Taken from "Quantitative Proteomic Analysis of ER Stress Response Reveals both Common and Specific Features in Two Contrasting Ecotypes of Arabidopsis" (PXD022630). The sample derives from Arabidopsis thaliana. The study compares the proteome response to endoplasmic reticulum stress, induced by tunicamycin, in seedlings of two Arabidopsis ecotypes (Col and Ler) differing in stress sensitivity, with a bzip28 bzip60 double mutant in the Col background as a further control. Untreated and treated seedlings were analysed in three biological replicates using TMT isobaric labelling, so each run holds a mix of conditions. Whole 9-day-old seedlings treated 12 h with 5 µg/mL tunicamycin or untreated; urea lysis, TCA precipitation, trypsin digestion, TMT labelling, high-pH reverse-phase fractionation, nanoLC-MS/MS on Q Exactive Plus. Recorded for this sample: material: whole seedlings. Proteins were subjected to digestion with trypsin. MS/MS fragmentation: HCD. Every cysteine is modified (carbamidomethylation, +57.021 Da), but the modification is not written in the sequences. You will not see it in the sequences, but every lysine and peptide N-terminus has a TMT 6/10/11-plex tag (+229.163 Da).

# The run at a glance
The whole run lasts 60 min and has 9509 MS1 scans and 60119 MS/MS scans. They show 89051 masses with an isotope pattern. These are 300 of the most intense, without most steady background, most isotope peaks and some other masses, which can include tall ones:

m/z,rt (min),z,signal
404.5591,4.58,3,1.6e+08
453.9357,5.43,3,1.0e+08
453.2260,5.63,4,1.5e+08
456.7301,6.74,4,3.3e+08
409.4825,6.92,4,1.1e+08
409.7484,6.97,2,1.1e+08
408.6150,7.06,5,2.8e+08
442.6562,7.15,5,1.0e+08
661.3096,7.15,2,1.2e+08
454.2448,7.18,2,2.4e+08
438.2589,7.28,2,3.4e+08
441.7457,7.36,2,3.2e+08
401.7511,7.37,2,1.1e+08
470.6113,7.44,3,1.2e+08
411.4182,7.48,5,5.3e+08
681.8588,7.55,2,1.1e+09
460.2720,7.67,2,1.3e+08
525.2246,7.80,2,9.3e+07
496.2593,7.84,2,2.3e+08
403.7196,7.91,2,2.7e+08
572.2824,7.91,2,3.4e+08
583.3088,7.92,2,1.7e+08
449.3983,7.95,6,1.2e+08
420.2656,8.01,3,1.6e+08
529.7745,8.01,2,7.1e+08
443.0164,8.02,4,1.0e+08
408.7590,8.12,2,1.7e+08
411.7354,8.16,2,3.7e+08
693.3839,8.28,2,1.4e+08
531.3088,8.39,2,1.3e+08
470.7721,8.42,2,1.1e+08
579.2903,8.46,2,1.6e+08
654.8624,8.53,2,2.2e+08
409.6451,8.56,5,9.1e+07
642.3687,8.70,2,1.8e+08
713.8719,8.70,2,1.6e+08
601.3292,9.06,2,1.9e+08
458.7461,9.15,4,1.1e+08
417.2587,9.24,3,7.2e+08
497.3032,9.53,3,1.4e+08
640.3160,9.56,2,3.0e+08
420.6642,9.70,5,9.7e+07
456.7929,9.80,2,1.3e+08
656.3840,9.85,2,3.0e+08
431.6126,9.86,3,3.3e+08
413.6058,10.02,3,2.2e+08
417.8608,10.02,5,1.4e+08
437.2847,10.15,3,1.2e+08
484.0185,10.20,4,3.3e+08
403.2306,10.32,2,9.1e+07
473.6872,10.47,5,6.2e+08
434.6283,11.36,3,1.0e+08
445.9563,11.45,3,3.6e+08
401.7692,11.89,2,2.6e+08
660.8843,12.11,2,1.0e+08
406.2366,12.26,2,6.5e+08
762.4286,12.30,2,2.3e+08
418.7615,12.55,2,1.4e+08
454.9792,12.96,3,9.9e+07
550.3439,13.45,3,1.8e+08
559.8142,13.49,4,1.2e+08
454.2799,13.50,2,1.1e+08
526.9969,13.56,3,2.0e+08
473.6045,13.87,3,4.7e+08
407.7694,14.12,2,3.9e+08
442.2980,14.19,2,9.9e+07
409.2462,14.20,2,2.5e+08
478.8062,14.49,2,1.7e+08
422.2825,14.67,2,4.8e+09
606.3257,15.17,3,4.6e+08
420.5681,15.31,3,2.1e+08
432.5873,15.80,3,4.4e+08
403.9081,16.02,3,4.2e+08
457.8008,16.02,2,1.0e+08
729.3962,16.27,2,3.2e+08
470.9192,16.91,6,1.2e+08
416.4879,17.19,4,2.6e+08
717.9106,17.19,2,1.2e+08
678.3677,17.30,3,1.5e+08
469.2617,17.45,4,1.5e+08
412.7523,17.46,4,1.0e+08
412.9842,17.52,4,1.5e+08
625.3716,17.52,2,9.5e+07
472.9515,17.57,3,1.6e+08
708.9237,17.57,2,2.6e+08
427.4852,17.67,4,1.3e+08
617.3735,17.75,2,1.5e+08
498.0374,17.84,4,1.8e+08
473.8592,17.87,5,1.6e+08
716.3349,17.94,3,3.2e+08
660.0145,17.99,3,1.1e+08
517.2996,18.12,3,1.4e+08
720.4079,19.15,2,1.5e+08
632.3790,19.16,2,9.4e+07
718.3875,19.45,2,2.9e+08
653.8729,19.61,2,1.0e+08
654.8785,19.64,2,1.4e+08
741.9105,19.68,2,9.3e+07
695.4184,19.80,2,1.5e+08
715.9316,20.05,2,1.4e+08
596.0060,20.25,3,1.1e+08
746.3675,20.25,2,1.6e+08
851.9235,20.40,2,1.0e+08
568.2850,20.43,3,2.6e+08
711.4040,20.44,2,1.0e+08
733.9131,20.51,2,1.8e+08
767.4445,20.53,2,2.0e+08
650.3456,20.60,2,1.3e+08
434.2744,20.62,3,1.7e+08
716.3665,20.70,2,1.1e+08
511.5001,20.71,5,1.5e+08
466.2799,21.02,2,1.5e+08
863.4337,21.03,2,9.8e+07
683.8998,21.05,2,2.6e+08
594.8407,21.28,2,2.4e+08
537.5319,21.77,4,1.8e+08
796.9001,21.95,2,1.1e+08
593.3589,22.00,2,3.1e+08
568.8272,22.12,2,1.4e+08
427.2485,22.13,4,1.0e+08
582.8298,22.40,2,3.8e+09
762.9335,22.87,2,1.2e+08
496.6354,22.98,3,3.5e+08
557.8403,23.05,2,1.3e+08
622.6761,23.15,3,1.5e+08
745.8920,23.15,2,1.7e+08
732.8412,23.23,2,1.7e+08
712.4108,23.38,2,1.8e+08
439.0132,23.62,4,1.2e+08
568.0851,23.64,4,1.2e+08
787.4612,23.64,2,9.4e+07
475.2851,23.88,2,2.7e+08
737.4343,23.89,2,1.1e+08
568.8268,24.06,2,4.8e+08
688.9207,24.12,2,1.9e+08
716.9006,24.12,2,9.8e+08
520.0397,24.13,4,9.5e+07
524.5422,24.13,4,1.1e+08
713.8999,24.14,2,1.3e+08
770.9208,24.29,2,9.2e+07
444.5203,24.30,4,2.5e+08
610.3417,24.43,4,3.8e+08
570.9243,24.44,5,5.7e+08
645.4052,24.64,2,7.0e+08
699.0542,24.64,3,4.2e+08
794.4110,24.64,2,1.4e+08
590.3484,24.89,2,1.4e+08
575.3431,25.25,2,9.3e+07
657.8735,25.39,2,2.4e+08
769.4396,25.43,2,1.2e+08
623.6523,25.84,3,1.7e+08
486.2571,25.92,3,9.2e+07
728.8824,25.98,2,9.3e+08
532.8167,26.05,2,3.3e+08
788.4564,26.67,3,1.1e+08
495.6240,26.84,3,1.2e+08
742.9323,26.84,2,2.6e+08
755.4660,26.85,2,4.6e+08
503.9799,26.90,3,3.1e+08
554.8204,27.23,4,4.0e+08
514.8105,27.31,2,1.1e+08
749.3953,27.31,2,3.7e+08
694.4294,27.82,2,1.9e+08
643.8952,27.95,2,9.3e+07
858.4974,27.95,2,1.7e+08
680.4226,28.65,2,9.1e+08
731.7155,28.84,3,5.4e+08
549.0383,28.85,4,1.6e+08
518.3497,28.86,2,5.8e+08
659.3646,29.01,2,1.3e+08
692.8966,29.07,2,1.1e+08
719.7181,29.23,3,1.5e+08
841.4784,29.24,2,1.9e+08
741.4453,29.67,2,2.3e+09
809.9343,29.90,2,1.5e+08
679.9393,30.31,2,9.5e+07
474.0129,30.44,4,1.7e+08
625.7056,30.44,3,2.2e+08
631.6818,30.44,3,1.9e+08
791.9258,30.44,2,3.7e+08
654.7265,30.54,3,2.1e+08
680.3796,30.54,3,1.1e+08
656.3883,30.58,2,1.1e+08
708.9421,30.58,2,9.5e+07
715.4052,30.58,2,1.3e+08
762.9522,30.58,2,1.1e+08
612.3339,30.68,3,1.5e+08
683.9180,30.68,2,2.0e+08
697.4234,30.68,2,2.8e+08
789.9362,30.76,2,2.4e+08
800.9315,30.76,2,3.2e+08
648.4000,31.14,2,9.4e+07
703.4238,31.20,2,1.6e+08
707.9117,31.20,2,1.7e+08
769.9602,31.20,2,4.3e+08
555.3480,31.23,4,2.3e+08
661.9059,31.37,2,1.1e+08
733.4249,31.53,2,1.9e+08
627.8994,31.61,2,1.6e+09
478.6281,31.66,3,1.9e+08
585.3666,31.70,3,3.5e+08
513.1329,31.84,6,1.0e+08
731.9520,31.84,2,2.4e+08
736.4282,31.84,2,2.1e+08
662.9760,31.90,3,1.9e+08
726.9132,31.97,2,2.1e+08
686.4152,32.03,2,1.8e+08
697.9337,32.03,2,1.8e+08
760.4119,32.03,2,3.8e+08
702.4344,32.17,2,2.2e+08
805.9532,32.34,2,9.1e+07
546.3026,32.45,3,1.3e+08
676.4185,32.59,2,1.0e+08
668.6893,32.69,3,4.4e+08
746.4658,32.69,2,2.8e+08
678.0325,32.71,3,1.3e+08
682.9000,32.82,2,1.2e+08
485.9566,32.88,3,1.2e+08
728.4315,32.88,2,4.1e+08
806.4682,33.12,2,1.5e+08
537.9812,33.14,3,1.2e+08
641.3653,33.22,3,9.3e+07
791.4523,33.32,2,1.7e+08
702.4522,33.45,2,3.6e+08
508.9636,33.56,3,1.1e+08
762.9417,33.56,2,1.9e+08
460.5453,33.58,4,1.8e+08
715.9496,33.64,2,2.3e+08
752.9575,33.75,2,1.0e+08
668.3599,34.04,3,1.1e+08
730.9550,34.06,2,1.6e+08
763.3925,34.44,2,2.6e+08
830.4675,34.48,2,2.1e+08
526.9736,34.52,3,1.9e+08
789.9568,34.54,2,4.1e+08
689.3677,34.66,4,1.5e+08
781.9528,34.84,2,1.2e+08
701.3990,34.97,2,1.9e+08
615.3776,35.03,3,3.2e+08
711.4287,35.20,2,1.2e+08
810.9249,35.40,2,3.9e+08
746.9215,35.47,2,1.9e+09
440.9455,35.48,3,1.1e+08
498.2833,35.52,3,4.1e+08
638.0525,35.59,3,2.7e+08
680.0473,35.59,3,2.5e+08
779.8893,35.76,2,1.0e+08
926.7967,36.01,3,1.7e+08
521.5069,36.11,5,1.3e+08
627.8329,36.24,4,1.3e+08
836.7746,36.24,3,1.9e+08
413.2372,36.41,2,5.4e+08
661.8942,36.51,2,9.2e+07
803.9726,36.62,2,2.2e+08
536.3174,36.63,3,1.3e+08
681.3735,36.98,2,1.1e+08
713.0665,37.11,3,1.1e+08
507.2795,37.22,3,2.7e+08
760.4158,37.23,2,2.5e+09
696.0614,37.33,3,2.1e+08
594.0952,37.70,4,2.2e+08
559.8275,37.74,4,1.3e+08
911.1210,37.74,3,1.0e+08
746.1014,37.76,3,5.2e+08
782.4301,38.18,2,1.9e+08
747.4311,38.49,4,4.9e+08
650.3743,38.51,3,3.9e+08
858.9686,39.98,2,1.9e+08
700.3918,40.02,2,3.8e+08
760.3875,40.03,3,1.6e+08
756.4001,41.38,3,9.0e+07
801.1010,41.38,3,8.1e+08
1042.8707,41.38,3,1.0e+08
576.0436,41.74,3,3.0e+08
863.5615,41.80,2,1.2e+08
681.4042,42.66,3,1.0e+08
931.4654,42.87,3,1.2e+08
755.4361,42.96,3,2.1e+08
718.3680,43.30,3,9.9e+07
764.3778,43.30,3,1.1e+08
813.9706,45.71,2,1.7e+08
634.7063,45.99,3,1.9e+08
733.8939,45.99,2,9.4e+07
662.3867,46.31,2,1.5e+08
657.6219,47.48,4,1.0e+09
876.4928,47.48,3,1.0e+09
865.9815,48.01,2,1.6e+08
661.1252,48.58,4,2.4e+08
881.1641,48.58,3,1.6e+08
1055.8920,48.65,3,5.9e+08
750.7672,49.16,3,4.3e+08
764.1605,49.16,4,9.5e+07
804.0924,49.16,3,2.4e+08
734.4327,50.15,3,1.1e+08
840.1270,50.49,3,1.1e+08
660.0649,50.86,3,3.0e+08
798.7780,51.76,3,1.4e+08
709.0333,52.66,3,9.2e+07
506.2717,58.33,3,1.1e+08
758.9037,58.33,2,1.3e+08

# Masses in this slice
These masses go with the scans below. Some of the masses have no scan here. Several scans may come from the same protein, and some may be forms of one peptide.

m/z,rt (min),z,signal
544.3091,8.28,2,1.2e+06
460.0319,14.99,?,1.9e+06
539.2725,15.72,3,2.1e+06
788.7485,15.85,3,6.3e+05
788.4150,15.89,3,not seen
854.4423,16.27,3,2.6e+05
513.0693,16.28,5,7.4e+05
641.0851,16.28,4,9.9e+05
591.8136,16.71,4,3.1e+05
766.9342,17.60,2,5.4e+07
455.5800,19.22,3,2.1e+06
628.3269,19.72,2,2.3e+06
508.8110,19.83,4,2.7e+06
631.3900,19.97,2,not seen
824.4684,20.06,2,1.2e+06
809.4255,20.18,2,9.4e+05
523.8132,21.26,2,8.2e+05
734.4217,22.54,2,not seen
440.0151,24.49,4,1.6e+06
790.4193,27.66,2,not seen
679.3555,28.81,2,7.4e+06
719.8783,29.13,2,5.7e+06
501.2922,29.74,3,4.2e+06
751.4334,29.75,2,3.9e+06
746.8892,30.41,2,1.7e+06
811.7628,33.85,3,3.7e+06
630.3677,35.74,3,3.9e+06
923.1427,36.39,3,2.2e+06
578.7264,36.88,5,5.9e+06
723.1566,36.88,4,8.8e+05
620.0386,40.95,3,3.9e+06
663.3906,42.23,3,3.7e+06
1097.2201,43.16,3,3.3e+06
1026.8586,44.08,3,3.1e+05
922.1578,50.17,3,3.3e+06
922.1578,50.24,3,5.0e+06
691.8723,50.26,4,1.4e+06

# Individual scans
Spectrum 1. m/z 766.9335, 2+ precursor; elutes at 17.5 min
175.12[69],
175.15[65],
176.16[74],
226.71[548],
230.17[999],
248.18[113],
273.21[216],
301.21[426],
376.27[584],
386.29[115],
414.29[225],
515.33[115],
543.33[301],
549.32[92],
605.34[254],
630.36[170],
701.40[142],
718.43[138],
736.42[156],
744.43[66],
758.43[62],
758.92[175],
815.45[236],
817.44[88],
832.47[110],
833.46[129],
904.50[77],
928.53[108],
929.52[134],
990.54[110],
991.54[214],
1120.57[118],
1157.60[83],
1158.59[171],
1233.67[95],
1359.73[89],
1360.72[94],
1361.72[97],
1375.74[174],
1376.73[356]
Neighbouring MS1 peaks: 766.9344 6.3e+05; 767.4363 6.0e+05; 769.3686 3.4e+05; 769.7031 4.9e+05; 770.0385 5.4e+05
Fragment ions: y1 = 376.27; y4 = 605.34; y5 = 718.43; y6 = 832.47; y8 = 990.54; b1 = 301.21; b2 = 414.29; b3 = 543.33; b4 = 630.36; b5 = 701.40; b6 = 815.45; b7 = 928.53; b10 = 1157.60; a1 = 273.21; a2 = 386.29; a3 = 515.33; p-NH3²⁺ = 758.43; whole tag = 230.17
Suggested sequence: ALESANLGGDK [99%]
From: 3-oxoacyl-[acyl-carrier-protein] synthase I, chloroplastic (KAS1, P52410)

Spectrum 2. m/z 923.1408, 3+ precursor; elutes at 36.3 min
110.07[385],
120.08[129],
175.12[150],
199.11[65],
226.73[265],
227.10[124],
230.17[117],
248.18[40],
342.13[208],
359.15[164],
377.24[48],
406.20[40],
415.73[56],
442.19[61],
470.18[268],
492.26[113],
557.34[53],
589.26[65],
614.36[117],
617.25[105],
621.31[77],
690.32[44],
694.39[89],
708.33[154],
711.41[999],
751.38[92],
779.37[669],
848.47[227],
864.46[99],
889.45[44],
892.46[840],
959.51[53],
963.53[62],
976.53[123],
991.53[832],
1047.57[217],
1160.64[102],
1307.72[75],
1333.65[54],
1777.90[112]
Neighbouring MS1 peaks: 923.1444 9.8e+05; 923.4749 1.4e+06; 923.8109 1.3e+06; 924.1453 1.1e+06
Fragment ions: y1 = 175.12; y5 = 557.34; y6 = 614.36; y7 = 711.41; y8 = 848.47; y9 = 976.53; y10 = 1047.57; y11 = 1160.64; y12 = 1307.72; b1 = 377.24; b2 = 492.26; b3 = 621.31; b4 = 708.33; b5 = 779.37; b6 = 892.46; b7 = 991.53; y7-NH3 = 694.39; y8-H2O²⁺ = 415.73; y9-NH3 = 959.51; b4-H2O = 690.32; a5 = 751.38; a6 = 864.46; a7 = 963.53; int PE-CO = 199.11; int PE = 227.10; int PED = 342.13; int PEDQ = 470.18; int PEDQF = 617.25; H immonium = 110.07; F immonium = 120.08; whole tag = 230.17
Suggested sequence: FDESALVPEDQFLAQHPGPATIR [99%]
From: Probable splicing factor 3A subunit 1 (At1g14650, Q8RXF1)

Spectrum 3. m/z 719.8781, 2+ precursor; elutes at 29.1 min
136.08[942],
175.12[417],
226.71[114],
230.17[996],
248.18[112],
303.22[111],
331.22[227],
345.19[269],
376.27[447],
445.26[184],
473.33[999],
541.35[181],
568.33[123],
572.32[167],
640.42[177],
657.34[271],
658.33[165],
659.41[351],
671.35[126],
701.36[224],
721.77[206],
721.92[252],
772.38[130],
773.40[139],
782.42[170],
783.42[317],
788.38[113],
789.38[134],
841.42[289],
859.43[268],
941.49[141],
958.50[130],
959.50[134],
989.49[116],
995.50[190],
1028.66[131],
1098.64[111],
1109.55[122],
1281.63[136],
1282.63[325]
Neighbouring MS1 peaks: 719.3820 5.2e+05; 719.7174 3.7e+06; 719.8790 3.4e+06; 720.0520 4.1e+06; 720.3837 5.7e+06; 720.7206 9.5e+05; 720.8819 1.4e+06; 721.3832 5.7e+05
Fragment ions: y1 = 175.12; y6 = 782.42; b1 = 331.22; b2 = 445.26; b4 = 657.34; b5 = 788.38; a1 = 303.22; Y immonium = 136.08; whole tag = 230.17; b4 13C = 658.33
Suggested sequence: TNPDMLSYLR [99%]
From: Prolyl endopeptidase (C24_LOCUS4033, A0A5S9WNP3)

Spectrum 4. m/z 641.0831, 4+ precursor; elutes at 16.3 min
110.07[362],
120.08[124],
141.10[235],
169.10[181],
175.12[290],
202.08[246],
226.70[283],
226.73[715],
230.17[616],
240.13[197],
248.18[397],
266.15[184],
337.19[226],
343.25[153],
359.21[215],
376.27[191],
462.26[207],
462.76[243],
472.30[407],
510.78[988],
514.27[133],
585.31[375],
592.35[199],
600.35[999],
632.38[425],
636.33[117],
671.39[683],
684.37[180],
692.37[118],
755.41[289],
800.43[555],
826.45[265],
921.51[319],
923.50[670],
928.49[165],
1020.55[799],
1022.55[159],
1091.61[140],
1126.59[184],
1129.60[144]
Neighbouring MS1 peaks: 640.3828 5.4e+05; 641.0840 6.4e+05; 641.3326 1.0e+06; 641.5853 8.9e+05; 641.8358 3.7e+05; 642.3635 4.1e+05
Fragment ions: y1 = 175.12; y4 = 514.27; y5 = 585.31; y6 = 684.37; y7 = 755.41; y8 = 826.45; y9 = 923.50; y9²⁺ = 462.26; y10 = 1020.55; y10²⁺ = 510.78; y11 = 1091.61; b1 = 359.21; b2 = 472.30; b3 = 600.35; b4 = 671.39; b5 = 800.43; b6 = 928.49; int AP-CO = 141.10; int AP = 169.10; int NS = 202.08; int PAA = 240.13; int APP = 266.15; int APPA = 337.19; H immonium = 110.07; whole tag = 230.17; y9²⁺ 13C = 462.76
Suggested sequence: ELQAEQNNSNLAPPAAVATHTR [99%]
From: Probable splicing factor 3A subunit 1 (At1g14650, Q8RXF1)

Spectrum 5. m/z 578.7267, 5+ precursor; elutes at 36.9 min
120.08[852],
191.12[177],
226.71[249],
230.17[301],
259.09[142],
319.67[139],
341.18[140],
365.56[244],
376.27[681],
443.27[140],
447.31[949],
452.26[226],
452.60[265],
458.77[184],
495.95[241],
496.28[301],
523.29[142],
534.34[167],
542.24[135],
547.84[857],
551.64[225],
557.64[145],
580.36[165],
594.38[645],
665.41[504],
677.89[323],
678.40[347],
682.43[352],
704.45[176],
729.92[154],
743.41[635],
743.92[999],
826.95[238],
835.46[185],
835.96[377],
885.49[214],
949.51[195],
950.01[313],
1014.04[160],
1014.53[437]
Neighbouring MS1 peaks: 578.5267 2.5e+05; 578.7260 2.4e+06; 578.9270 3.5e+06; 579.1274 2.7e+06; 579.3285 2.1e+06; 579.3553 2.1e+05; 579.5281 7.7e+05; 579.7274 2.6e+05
Fragment ions: y1 = 376.27; y2 = 447.31; y3 = 594.38; y4 = 665.41; b4²⁺ = 319.67; b6²⁺ = 547.84; b6³⁺ = 365.56; b8²⁺ = 677.89; b8³⁺ = 452.26; b9²⁺ = 743.41; b9³⁺ = 495.95; b11²⁺ = 835.46; b13²⁺ = 949.51; b14²⁺ = 1014.04; int EE = 259.09; int PSVEE = 542.24; F immonium = 120.08; whole tag = 230.17; b8³⁺ 13C = 452.60; b9³⁺ 13C = 496.28; b8²⁺ 13C = 678.40; b9²⁺ 13C = 743.92; b13²⁺ 13C = 950.01
Suggested sequence: AHEAVKPYMPSVEEVVAFAK [99%]
From: Glutathione S-transferase (AXX17_At1g27570, A0A178WNH0)

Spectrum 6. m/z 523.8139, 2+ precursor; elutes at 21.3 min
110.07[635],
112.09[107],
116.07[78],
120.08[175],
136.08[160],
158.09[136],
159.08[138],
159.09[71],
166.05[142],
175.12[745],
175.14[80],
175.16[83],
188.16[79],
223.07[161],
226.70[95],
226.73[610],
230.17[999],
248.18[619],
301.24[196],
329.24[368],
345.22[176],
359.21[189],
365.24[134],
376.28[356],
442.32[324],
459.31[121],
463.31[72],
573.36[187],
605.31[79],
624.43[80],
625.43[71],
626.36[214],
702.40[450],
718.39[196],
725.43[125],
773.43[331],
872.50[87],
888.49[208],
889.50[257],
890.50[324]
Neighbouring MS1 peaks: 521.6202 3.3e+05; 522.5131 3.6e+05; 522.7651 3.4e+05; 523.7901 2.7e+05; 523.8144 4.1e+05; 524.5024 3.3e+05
Fragment ions: y1 = 175.12; y3 = 345.22; y5 = 605.31; y6 = 718.39; b1 = 329.24; b2 = 442.32; b3 = 573.36; b4 = 702.40; b5 = 773.43; b6 = 872.50; y1-NH3 = 158.09; a1 = 301.24; R-NH3 immonium = 112.09; whole tag = 230.17
Suggested sequence: VLMEAVR [99%]
From: Mechanosensitive ion channel protein 10 (MSL10, Q9LYG9)

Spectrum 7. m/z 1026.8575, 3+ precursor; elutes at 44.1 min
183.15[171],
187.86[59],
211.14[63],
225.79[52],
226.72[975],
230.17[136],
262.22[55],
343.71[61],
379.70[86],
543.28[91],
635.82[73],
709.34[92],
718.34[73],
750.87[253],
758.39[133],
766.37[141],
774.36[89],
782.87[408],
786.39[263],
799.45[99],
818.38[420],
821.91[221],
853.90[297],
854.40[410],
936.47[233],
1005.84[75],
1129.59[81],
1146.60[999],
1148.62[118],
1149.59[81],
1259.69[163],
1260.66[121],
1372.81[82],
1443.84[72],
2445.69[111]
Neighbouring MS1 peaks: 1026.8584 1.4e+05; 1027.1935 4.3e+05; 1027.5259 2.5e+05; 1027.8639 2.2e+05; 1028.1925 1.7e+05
Fragment ions: y6 = 709.34; y7 = 766.37; y9 = 936.47; y11 = 1146.60; y12 = 1259.69; y13 = 1372.81; y14 = 1443.84; b5 = 758.39; b5²⁺ = 379.70; b8 = 1149.59; b12²⁺ = 718.34; b13²⁺ = 782.87; b14²⁺ = 818.38; b15²⁺ = 853.90; y11-NH3 = 1129.59; b13-NH3²⁺ = 774.36; b21-NH3²⁺ = 1148.62; int IP-CO = 183.15; int IP = 211.14; whole tag = 230.17; b15²⁺ 13C = 854.40
Suggested sequence: RGEADM[Oxidation]MIAGGTEAAIIPIGLGGFVACR [50%] or RGEADMM[Oxidation]IAGGTEAAIIPIGLGGFVACR [40%]
Localization is not certain.
From: 3-oxoacyl-[acyl-carrier-protein] synthase I, chloroplastic (KAS1, P52410)

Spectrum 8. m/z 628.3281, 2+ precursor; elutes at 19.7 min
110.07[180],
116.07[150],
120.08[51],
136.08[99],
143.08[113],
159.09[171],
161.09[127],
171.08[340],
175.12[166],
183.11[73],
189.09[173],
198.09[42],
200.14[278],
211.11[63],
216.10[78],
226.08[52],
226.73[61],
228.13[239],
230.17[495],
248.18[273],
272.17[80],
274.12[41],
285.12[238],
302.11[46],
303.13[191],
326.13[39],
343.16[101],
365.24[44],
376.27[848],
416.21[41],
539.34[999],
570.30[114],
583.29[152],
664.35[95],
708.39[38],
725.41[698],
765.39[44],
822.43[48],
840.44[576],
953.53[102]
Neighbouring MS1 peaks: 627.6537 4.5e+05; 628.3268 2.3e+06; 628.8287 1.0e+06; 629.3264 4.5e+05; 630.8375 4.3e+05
Fragment ions: no assignments
Suggested sequence: unidentified

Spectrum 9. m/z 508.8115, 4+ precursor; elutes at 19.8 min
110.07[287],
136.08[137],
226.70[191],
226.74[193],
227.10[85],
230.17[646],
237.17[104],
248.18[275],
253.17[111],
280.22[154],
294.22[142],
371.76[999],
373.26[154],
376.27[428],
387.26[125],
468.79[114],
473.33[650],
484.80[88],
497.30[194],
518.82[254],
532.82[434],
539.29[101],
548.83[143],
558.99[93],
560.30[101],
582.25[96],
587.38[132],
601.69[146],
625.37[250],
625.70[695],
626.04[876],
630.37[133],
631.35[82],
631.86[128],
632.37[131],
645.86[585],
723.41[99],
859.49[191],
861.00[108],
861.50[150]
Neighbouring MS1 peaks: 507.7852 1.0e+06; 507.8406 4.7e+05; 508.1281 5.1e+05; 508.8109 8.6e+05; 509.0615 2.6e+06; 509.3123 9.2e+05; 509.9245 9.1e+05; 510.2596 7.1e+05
Fragment ions: y1 = 376.27; y2 = 473.33; y2²⁺ = 237.17; y4²⁺ = 371.76; y4³⁺ = 248.18; y6²⁺ = 484.80; y8²⁺ = 548.83; y9²⁺ = 630.37; y10²⁺ = 723.41; b1²⁺ = 294.22; b2²⁺ = 387.26; b3²⁺ = 468.79; b4²⁺ = 497.30; b5²⁺ = 532.82; b7²⁺ = 645.86; int PE = 227.10; Y immonium = 136.08; whole tag = 230.17
Suggested sequence: KWYGAPELRPK [99%]
From: NAD(P)-binding domain-containing protein (C24_LOCUS6187, A0A5S9WTS3)

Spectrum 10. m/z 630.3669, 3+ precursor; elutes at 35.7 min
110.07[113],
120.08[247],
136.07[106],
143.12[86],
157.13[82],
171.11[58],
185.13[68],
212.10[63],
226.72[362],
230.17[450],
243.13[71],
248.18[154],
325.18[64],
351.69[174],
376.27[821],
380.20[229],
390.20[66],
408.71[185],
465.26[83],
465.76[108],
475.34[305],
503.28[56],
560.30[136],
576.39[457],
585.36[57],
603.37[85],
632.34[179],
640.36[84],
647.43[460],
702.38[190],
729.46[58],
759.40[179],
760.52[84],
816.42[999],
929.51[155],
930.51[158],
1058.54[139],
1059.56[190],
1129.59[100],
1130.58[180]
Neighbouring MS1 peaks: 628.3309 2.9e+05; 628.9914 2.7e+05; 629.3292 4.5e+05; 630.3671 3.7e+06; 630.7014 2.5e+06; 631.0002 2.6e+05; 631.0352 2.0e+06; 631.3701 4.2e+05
Fragment ions: y1 = 376.27; y2 = 475.34; y3 = 576.39; y4 = 647.43; y5 = 760.52; b1 = 390.20; b2 = 503.28; b3 = 560.30; b5 = 702.38; b6 = 759.40; b7 = 816.42; b8 = 929.51; b9 = 1058.54; b10 = 1129.59; y10-H2O²⁺ = 585.36; int LG-CO = 143.12; int AI-CO = 157.13; int LG = 171.11; int AI = 185.13; int LE = 243.13; whole tag = 230.17; b8 13C = 930.51
Suggested sequence: CLGAAGGLEAIATVK [99%]
From: 3-oxoacyl-[acyl-carrier-protein] synthase I, chloroplastic (KAS1, P52410)

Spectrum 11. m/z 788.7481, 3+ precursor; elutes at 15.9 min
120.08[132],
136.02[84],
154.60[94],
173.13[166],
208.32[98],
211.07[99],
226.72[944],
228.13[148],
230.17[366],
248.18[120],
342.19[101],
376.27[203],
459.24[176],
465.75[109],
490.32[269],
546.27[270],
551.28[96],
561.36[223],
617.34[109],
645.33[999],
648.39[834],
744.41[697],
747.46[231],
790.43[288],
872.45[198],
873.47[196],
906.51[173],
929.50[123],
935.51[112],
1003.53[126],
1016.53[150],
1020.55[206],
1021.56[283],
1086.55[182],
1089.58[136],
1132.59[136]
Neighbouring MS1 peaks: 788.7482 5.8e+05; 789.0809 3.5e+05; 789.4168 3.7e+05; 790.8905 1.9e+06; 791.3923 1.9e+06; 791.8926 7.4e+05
Fragment ions: y1 = 376.27; y2 = 490.32; y3 = 561.36; y4 = 648.39; y5 = 747.46; y8 = 1020.55; b2 = 459.24; b3 = 546.27; b4 = 645.33; b5 = 744.41; b6 = 872.45; b7 = 929.50; b8 = 1016.53; y8-NH3 = 1003.53; b9-NH3 = 1086.55; a4 = 617.34; int VQ = 228.13; whole tag = 230.17; b6 13C = 873.47
Suggested sequence: NDSVVQGSSLQN[Deamidated]GTVSANK [90%]
From: Probable histone-arginine methyltransferase 1.3 (PRMT13, Q84W92)

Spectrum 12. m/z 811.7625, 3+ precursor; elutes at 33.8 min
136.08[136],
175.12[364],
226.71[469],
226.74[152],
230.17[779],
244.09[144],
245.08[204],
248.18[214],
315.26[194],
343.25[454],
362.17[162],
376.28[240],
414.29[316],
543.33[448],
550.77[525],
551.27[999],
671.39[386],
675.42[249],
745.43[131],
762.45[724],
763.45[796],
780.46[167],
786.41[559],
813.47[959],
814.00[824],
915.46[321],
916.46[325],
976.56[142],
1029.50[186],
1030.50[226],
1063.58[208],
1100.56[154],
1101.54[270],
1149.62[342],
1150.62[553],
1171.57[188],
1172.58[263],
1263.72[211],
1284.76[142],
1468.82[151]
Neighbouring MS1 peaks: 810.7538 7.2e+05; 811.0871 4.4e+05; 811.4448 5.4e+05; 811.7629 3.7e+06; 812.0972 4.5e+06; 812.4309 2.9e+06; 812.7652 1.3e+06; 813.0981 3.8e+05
Fragment ions: y1 = 175.12; y6 = 762.45; y10 = 1149.62; b1 = 343.25; b2 = 414.29; b3 = 543.33; b4 = 671.39; b5 = 786.41; b6 = 915.46; b7 = 1029.50; b9 = 1171.57; a1 = 315.26; int PYT = 362.17; Y immonium = 136.08; whole tag = 230.17; b6 13C = 916.46; b7 13C = 1030.50; b9 13C = 1172.58
Suggested sequence: LAEQDENAAISSNVPYTIIR [99%]
From: NAD(P)-binding domain-containing protein (C24_LOCUS6187, A0A5S9WTS3)

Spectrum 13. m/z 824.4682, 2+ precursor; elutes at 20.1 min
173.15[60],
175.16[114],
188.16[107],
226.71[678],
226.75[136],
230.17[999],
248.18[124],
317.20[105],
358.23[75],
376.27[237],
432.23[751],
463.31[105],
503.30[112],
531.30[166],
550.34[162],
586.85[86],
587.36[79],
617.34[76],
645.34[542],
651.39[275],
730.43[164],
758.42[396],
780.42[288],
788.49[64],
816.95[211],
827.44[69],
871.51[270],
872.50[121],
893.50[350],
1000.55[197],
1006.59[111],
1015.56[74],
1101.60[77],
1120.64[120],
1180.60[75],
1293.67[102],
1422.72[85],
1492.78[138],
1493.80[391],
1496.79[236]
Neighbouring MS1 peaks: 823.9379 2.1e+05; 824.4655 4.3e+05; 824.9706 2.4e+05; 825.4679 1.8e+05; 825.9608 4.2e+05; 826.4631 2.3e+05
Fragment ions: no assignments
Suggested sequence: unassigned

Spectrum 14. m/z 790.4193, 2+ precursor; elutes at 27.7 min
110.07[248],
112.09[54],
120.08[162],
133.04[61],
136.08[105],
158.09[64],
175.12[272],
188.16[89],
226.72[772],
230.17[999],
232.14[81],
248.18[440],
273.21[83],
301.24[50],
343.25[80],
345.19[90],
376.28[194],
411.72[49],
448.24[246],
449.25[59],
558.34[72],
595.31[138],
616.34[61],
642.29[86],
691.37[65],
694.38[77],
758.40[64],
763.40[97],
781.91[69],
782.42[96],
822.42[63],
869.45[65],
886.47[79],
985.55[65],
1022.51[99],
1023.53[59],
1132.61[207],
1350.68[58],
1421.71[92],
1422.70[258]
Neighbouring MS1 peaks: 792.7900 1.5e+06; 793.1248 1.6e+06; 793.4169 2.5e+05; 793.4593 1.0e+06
Fragment ions: y1 = 175.12; y2 = 232.14; y5 = 558.34; y7 = 758.40; y8 = 886.47; y9 = 985.55; y10 = 1132.61; b1 = 448.24; b2 = 595.31; b3 = 694.38; b4 = 822.42; b6 = 1022.51; y1-NH3 = 158.09; y8-NH3 = 869.45; p-NH3²⁺ = 781.91; R-NH3 immonium = 112.09; F immonium = 120.08; whole tag = 230.17; b1 13C = 449.25; p-NH3²⁺ 13C = 782.42; b6 13C = 1023.53
Suggested sequence: W[Dioxidation]FVQAELVNGR [90%]
From: Chlorophyll a-b binding protein 4, chloroplastic (LHCA4, P27521)

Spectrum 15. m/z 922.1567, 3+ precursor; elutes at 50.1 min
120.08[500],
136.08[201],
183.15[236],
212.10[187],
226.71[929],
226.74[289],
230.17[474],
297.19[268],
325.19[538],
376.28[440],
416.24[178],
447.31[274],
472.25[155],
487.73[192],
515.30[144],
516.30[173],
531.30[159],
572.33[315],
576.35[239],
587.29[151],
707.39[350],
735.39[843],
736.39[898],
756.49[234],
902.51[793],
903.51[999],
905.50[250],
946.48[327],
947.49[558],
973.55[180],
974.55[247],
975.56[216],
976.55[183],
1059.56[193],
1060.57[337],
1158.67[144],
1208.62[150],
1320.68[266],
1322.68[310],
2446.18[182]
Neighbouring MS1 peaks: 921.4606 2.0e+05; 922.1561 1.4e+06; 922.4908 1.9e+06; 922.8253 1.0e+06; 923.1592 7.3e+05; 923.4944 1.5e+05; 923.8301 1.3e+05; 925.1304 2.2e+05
Fragment ions: y1 = 376.28; y2 = 447.31; y3 = 576.35; y6 = 902.51; y7 = 973.55; b2 = 416.24; b3 = 515.30; b4 = 572.33; b5 = 735.39; b8 = 946.48; b9 = 1059.56; b11 = 1320.68; a5 = 707.39; int PGG = 212.10; int NPL = 325.19; int IFNP = 472.25; F immonium = 120.08; Y immonium = 136.08; whole tag = 230.17
Suggested sequence: GEVGYPGGIFNPLNFAPTQEAK [99%]
From: Chlorophyll a-b binding protein 4, chloroplastic (LHCA4, P27521)

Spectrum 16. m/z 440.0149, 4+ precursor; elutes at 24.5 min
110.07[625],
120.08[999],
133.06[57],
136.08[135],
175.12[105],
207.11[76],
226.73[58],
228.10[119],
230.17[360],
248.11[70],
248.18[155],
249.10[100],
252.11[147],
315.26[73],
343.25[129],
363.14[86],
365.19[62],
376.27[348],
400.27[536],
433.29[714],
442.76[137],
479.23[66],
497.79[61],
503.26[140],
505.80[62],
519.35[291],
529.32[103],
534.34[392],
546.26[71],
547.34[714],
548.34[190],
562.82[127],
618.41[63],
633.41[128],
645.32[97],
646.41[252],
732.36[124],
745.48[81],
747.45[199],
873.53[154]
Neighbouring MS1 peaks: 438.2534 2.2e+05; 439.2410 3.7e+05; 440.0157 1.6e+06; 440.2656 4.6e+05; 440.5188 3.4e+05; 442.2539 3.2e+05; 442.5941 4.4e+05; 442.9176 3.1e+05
Fragment ions: y1 = 376.27; y2 = 433.29; y3 = 534.34; y4 = 633.41; y5 = 747.45; y6²⁺ = 442.76; b1 = 343.25; b2 = 400.27; b3 = 547.34; b4 = 646.41; b5 = 745.48; b6 = 873.53; b7²⁺ = 505.80; b8²⁺ = 562.82; y7-H2O²⁺ = 497.79; a1 = 315.26; a3 = 519.35; a4 = 618.41; int HN = 252.11; int VQH = 365.19; int VQHN = 479.23; H immonium = 110.07; F immonium = 120.08; whole tag = 230.17; b3 13C = 548.34
Suggested sequence: LGFVVQHNVTGK [99%]
From: Chlorophyll a-b binding protein 4, chloroplastic (LHCA4, P27521)

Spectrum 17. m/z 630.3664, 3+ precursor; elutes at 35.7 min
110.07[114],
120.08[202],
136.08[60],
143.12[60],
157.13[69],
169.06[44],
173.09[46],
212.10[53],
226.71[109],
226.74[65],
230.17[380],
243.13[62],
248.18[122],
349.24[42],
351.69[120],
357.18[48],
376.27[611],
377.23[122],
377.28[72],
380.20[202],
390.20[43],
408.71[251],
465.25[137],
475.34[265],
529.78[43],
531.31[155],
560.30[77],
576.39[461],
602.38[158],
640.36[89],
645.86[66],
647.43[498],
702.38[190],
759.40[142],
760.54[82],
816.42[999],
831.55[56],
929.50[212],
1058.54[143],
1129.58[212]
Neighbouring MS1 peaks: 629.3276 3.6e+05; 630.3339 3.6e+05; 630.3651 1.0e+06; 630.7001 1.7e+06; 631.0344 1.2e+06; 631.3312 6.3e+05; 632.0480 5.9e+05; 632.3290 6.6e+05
The same precursor as scan 10 and at about the same time. The peaks in common include that scan's b7, b8, b9, b10, y1, y2, y3 and y4.
Fragment ions: y1 = 376.27; y2 = 475.34; y3 = 576.39; y4 = 647.43; y6 = 831.55; b1 = 390.20; b3 = 560.30; b5 = 702.38; b6 = 759.40; b7 = 816.42; b8 = 929.50; b9 = 1058.54; b10 = 1129.58; int AT = 173.09; int LE = 243.13; int GGLE = 357.18; whole tag = 230.17; y1 13C = 377.28
Suggested sequence: CLGAAGGLEAIATVK [99%]
From: 3-oxoacyl-[acyl-carrier-protein] synthase I, chloroplastic (KAS1, P52410)

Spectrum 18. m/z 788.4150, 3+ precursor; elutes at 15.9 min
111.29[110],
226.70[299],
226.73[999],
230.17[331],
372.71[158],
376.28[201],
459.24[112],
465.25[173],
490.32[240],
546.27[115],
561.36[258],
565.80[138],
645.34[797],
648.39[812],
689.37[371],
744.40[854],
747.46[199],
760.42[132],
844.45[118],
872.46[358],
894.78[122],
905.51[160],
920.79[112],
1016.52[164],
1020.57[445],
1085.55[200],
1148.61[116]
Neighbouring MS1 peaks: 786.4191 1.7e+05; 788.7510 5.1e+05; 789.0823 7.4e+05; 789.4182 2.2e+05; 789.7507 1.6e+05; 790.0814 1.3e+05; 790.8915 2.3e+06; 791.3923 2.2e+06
Against scan 11, this peptide measures about 1.00 Da lighter. Recurring here: scan 11's b5, b6, b8, y1, y2, y3, y4 and y5.
Fragment ions: y1 = 376.28; y2 = 490.32; y3 = 561.36; y4 = 648.39; y5 = 747.46; y7 = 905.51; b2 = 459.24; b3 = 546.27; b4 = 645.34; b5 = 744.40; b6 = 872.46; b8 = 1016.52; y9-NH3²⁺ = 565.80; b9-H2O = 1085.55; whole tag = 230.17
Suggested sequence: NDSVVQGSSLQNGTVSANK [90%]
From: Probable histone-arginine methyltransferase 1.3 (PRMT13, Q84W92)

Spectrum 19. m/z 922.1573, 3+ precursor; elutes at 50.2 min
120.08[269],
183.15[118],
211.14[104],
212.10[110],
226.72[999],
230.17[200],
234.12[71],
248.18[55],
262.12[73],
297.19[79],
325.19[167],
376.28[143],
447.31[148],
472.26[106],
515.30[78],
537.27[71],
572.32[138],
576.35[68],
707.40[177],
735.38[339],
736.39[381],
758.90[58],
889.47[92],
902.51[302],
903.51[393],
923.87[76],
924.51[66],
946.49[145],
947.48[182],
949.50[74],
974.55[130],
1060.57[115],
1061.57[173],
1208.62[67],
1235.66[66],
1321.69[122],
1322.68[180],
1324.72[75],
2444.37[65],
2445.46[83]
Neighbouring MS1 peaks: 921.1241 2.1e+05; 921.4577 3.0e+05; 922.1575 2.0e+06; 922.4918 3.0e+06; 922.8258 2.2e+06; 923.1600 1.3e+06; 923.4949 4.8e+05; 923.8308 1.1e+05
Same precursor as scan 15 and at about the same time. Shared peaks include that scan's b3, b4, b5, b8, y1, y2, y3 and y6.
Fragment ions: y1 = 376.28; y2 = 447.31; y3 = 576.35; y6 = 902.51; b3 = 515.30; b4 = 572.32; b5 = 735.38; b7 = 889.47; b8 = 946.49; a5 = 707.40; int PGG = 212.10; int NPL = 325.19; int IFNP = 472.26; F immonium = 120.08; whole tag = 230.17
Suggested sequence: GEVGYPGGIFNPLNFAPTQEAK [90%]
From: Chlorophyll a-b binding protein 4, chloroplastic (LHCA4, P27521)

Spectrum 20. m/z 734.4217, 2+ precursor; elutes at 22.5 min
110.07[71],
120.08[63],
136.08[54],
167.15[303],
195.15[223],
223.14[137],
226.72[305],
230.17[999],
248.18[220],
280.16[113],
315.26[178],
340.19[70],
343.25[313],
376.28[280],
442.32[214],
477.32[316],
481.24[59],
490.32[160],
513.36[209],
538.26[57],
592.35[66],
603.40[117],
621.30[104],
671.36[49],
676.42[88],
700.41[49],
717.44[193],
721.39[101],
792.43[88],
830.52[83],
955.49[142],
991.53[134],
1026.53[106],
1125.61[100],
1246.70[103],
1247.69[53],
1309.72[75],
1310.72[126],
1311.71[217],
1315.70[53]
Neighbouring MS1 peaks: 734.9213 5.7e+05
Fragment ions: y1 = 376.28; y2 = 477.32; y3 = 592.35; y4 = 721.39; y5 = 792.43; y6 = 955.49; y7 = 1026.53; y8 = 1125.61; b1 = 343.25; b2 = 442.32; b3 = 513.36; b4 = 676.42; b7 = 991.53; a1 = 315.26; Y immonium = 136.08; whole tag = 230.17
Suggested sequence: LVAYAEDTK [99%]
From: Prolyl endopeptidase (C24_LOCUS4033, A0A5S9WNP3)

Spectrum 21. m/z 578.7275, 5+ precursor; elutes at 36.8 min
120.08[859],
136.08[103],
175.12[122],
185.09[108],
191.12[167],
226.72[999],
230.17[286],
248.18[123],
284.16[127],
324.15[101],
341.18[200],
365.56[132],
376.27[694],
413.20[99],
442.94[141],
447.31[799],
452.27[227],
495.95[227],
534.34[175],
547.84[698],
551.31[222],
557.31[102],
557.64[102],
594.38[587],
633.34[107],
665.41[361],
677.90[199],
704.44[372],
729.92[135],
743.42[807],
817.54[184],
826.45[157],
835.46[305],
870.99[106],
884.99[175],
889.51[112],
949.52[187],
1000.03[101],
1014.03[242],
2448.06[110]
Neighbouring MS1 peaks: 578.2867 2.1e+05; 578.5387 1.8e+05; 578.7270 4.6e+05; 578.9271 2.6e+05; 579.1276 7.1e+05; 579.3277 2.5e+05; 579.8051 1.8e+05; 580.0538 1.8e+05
The same precursor as scan 5 and at about the same time. The peaks in common include scan 5's b9³⁺, b11²⁺, b13²⁺, b14²⁺, y1, y2, y3 and y4.
Fragment ions: y1 = 376.27; y2 = 447.31; y3 = 594.38; y4 = 665.41; b3²⁺ = 284.16; b6²⁺ = 547.84; b6³⁺ = 365.56; b8²⁺ = 677.90; b8³⁺ = 452.27; b9²⁺ = 743.42; b9³⁺ = 495.95; b11²⁺ = 835.46; b11³⁺ = 557.31; b12²⁺ = 884.99; b13²⁺ = 949.52; b13³⁺ = 633.34; b14²⁺ = 1014.03; b11-H2O²⁺ = 826.45; int PS = 185.09; int PSVE = 413.20; F immonium = 120.08; Y immonium = 136.08; whole tag = 230.17; b11³⁺ 13C = 557.64
Suggested sequence: AHEAVKPYMPSVEEVVAFAK [99%]
From: Glutathione S-transferase (AXX17_At1g27570, A0A178WNH0)

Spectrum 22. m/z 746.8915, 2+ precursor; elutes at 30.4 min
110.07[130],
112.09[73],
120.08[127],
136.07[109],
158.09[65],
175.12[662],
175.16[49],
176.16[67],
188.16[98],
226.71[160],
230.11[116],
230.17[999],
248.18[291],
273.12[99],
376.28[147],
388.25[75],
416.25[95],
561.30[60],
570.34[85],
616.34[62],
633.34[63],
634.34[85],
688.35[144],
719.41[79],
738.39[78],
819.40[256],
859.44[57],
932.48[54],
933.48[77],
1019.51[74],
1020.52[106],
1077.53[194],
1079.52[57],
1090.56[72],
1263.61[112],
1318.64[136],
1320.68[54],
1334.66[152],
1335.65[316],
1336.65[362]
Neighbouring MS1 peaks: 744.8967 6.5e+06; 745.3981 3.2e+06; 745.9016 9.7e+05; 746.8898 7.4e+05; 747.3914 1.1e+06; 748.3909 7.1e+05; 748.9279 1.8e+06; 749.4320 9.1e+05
Fragment ions: y1 = 175.12; y5 = 561.30; y9 = 933.48; y10 = 1020.52; y11 = 1077.53; b1 = 416.25; b5 = 688.35; b6 = 819.40; b7 = 932.48; b8 = 1019.51; b9 = 1090.56; b11 = 1318.64; y1-NH3 = 158.09; y2-NH3 = 273.12; a1 = 388.25; p-NH3²⁺ = 738.39; R-NH3 immonium = 112.09; whole tag = 230.17
Suggested sequence: WGSAGMISAIDR [99%]
From: Protein CURVATURE THYLAKOID 1B, chloroplastic (CURT1B, Q8LCA1)

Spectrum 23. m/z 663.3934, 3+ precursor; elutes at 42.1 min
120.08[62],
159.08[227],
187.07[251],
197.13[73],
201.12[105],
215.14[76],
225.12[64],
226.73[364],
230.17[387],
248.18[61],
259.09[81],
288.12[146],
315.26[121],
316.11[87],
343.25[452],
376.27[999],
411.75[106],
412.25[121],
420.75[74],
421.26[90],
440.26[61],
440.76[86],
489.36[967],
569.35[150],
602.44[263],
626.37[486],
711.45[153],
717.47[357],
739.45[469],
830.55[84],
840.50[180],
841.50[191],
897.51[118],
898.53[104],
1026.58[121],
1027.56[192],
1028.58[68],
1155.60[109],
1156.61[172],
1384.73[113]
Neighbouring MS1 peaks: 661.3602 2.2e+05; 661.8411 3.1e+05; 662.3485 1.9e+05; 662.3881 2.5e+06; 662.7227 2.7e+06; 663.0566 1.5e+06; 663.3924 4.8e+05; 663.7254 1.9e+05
Fragment ions: y1 = 376.27; y2 = 489.36; y3 = 602.44; y4 = 717.47; y5 = 830.55; b1 = 343.25; b3 = 569.35; b4 = 626.37; b5 = 739.45; b6 = 840.50; b9 = 1155.60; a1 = 315.26; a5 = 711.45; int TG = 159.08; int EG = 187.07; int IT-H2O = 197.13; int IT = 215.14; int EE = 259.09; int TGE = 288.12; int GEE = 316.11; whole tag = 230.17; b6 13C = 841.50; b9 13C = 1156.61
Suggested sequence: LPEGITGEELDIIK at M+3 [99%]
From: Probable splicing factor 3A subunit 1 (At1g14650, Q8RXF1)

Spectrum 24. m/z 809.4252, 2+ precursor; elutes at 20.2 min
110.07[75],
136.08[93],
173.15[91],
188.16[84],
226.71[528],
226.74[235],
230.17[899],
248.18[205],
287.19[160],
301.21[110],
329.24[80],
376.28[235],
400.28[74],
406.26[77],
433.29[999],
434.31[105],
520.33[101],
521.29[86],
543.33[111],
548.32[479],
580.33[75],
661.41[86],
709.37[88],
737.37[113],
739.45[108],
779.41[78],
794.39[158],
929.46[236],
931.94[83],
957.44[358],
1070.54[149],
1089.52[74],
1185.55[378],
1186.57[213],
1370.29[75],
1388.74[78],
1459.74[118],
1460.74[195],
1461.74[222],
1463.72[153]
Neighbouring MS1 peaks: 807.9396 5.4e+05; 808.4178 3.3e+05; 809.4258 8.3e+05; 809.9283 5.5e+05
Fragment ions: y1 = 376.28; y2 = 433.29; y3 = 548.32; y4 = 661.41; b1 = 287.19; b3 = 521.29; b5 = 737.37; b6 = 794.39; b7 = 957.44; b8 = 1070.54; b9 = 1185.55; a2 = 406.26; a5 = 709.37; a7 = 929.46; Y immonium = 136.08; whole tag = 230.17; b9 13C = 1186.57
Suggested sequence: GFSSEGYIDGK [99%]
From: 3-oxoacyl-[acyl-carrier-protein] synthase I, chloroplastic (KAS1, P52410)

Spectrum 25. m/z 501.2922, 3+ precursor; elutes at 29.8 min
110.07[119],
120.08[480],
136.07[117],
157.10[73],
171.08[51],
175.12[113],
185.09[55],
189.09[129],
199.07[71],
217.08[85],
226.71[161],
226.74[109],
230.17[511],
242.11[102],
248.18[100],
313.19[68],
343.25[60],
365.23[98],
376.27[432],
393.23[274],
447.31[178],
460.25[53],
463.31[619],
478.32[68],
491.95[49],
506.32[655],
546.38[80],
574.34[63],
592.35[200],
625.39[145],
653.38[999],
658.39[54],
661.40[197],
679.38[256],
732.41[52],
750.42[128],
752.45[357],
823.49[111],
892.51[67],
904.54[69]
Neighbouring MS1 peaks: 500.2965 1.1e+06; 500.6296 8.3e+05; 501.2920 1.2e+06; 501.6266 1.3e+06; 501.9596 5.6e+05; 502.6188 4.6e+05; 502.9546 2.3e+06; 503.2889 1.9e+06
Fragment ions: y1 = 376.27; y2 = 463.31; y3 = 592.35; y4 = 679.38; y5 = 750.42; b1 = 393.23; b2 = 506.32; b3 = 653.38; b4 = 752.45; b5 = 823.49; y3-H2O = 574.34; y5-H2O = 732.41; b6-H2O = 892.51; a1 = 365.23; a2 = 478.32; a3 = 625.39; int SE-CO = 189.09; int SE-H2O = 199.07; int SE = 217.08; F immonium = 120.08; Y immonium = 136.07; whole tag = 230.17
Suggested sequence: YLFVASESK [99%]
From: Prolyl endopeptidase (C24_LOCUS4033, A0A5S9WNP3)

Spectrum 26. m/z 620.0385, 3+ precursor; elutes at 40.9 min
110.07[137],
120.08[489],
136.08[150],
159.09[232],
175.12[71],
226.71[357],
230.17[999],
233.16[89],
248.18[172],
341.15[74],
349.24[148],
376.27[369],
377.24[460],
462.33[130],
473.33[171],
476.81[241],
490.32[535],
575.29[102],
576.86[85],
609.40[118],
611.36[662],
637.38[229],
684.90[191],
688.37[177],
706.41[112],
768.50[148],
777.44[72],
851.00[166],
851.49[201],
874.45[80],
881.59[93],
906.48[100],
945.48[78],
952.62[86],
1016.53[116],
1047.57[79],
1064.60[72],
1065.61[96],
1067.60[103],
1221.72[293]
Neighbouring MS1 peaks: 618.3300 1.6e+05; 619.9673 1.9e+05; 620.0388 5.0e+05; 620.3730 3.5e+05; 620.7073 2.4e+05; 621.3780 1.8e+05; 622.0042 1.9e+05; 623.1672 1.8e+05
Fragment ions: no assignments
Suggested sequence: unassigned

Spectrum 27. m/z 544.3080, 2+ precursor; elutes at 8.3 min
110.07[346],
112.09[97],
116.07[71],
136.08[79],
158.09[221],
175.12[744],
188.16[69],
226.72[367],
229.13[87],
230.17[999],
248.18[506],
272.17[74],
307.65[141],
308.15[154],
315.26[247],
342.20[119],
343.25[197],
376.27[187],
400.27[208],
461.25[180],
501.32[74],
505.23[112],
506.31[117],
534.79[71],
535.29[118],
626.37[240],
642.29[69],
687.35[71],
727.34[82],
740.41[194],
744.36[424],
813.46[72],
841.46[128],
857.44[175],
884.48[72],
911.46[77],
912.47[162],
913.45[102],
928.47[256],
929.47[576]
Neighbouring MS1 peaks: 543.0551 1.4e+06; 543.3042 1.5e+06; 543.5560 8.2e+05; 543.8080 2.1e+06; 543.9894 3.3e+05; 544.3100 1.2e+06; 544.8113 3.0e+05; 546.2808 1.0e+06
Fragment ions: no assignments
Suggested sequence: no reliable match

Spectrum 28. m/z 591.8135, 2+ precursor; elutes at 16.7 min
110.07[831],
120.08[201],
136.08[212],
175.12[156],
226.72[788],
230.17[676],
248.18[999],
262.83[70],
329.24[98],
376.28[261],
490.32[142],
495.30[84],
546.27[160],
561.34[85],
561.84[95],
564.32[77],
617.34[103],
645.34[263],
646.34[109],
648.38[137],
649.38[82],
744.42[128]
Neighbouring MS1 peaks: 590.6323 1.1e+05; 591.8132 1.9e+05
Fragment ions: no assignments
Suggested sequence: not identified

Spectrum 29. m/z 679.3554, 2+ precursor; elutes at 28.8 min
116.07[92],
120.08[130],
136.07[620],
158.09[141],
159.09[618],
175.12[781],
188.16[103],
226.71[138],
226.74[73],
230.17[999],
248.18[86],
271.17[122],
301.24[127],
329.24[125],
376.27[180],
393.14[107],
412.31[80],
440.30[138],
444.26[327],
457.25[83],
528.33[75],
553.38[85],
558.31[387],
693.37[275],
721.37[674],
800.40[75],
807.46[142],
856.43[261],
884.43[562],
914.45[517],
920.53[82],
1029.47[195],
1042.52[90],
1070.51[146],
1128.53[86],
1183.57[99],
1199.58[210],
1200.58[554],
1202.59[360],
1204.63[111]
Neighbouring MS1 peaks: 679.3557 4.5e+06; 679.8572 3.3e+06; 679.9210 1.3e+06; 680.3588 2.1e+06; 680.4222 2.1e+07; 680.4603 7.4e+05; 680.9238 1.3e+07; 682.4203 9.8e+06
Fragment ions: y1 = 175.12; y5 = 800.40; y6 = 914.45; y7 = 1029.47; b1 = 329.24; b2 = 444.26; b3 = 558.31; b4 = 721.37; b5 = 884.43; b6 = 1070.51; y1-NH3 = 158.09; y2-NH3 = 271.17; y3-NH3 = 457.25; a1 = 301.24; a4 = 693.37; a5 = 856.43; a6 = 1042.52; int DNY = 393.14; Y immonium = 136.07; W immonium = 159.09; whole tag = 230.17
Suggested sequence: VDNYYWLR [99%]
From: Prolyl endopeptidase (C24_LOCUS4033, A0A5S9WNP3)

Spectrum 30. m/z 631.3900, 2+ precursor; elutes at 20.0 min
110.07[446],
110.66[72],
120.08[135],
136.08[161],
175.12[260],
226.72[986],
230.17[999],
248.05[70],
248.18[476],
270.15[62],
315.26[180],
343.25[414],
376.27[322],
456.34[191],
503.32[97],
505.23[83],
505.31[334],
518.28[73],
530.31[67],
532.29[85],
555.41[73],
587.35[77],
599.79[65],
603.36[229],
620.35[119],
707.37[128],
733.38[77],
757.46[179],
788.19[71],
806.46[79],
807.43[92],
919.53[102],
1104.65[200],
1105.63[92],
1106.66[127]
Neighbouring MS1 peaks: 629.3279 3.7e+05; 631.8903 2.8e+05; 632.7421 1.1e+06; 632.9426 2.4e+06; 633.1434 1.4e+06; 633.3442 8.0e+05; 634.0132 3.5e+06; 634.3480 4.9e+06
Fragment ions: y1 = 376.27; y2 = 505.31; y3 = 620.35; y4 = 707.37; y5 = 806.46; y6 = 919.53; b1 = 343.25; b2 = 456.34; b3 = 555.41; b5 = 757.46; a1 = 315.26; whole tag = 230.17
Suggested sequence: IIVSN[Deamidated]EK [95%]
From: Probable splicing factor 3A subunit 1 (At1g14650, Q8RXF1)

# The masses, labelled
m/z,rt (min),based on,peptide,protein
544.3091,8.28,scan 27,unlabelled,-
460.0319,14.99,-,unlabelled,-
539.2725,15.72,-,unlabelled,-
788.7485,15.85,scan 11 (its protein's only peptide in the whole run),NDSVVQGSSLQN[Deamidated]GTVSANK,PRMT13 (rests on one peptide)
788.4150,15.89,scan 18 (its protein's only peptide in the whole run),NDSVVQGSSLQNGTVSANK,PRMT13 (rests on one peptide)
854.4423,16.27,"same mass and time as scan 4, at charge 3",ELQAEQNNSNLAPPAAVATHTR,At1g14650
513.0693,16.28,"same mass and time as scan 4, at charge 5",ELQAEQNNSNLAPPAAVATHTR,At1g14650
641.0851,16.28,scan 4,ELQAEQNNSNLAPPAAVATHTR,At1g14650
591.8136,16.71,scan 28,unlabelled,-
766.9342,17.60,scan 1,ALESANLGGDK,KAS1
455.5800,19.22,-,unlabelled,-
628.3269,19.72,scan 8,unlabelled,-
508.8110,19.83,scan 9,KWYGAPELRPK,NAD(P)-binding domain-containing protein (A0A5S9WTS3)
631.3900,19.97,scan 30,IIVSN[Deamidated]EK,At1g14650
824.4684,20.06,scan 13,unlabelled,-
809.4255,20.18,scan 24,GFSSEGYIDGK,KAS1
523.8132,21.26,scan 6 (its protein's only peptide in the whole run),VLMEAVR,MSL10 (rests on one peptide)
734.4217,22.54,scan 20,LVAYAEDTK,Prolyl endopeptidase (A0A5S9WNP3)
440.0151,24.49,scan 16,LGFVVQHNVTGK,LHCA4
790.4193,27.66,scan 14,W[Dioxidation]FVQAELVNGR,LHCA4
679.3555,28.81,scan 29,VDNYYWLR,Prolyl endopeptidase (A0A5S9WNP3)
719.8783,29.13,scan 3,TNPDMLSYLR,Prolyl endopeptidase (A0A5S9WNP3)
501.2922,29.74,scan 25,YLFVASESK,Prolyl endopeptidase (A0A5S9WNP3)
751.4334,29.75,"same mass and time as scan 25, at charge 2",YLFVASESK,Prolyl endopeptidase (A0A5S9WNP3)
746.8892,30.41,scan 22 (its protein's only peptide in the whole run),WGSAGMISAIDR,CURT1B (rests on one peptide)
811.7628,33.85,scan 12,LAEQDENAAISSNVPYTIIR,NAD(P)-binding domain-containing protein (A0A5S9WTS3)
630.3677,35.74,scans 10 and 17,CLGAAGGLEAIATVK,KAS1
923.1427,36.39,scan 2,FDESALVPEDQFLAQHPGPATIR,At1g14650
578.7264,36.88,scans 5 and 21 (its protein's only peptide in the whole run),AHEAVKPYMPSVEEVVAFAK,Glutathione S-transferase (A0A178WNH0) (rests on one peptide)
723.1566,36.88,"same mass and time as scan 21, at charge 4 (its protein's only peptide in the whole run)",AHEAVKPYMPSVEEVVAFAK,Glutathione S-transferase (A0A178WNH0) (rests on one peptide)
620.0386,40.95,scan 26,unlabelled,-
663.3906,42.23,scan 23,LPEGITGEELDIIK at M+3,At1g14650
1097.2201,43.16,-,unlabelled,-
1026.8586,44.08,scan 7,RGEADM[Oxidation]MIAGGTEAAIIPIGLGGFVACR (site uncertain),KAS1
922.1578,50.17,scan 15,GEVGYPGGIFNPLNFAPTQEAK,LHCA4
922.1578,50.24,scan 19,GEVGYPGGIFNPLNFAPTQEAK,LHCA4
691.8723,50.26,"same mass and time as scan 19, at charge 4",GEVGYPGGIFNPLNFAPTQEAK,LHCA4

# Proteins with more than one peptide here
- Scans 1, 7, 10, 17 and 24: 4 peptides of 3-oxoacyl-[acyl-carrier-protein] synthase I, chloroplastic (KAS1, P52410). These scans cover residues 113-123, 142-152, 240-267 and 401-415 of its 473 residues.
- Scans 2, 4, 23 and 30: 4 peptides of Probable splicing factor 3A subunit 1 (At1g14650, Q8RXF1). These scans cover residues 36-57, 90-96, 182-195 and 684-706 of its 785 residues.
- Scans 3, 20, 25 and 29: 4 peptides of Prolyl endopeptidase (C24_LOCUS4033, A0A5S9WNP3). These scans cover residues 112-119, 124-133, 246-254 and 340-348 of its 797 residues.
- Scans 9 and 12: 2 peptides of NAD(P)-binding domain-containing protein (C24_LOCUS6187, A0A5S9WTS3). These scans cover residues 105-115 and 252-271 of its 347 residues.
- Scans 14, 15, 16 and 19: 3 peptides of Chlorophyll a-b binding protein 4, chloroplastic (LHCA4, P27521). These scans cover residues 91-101, 181-202 and 217-228 of its 251 residues.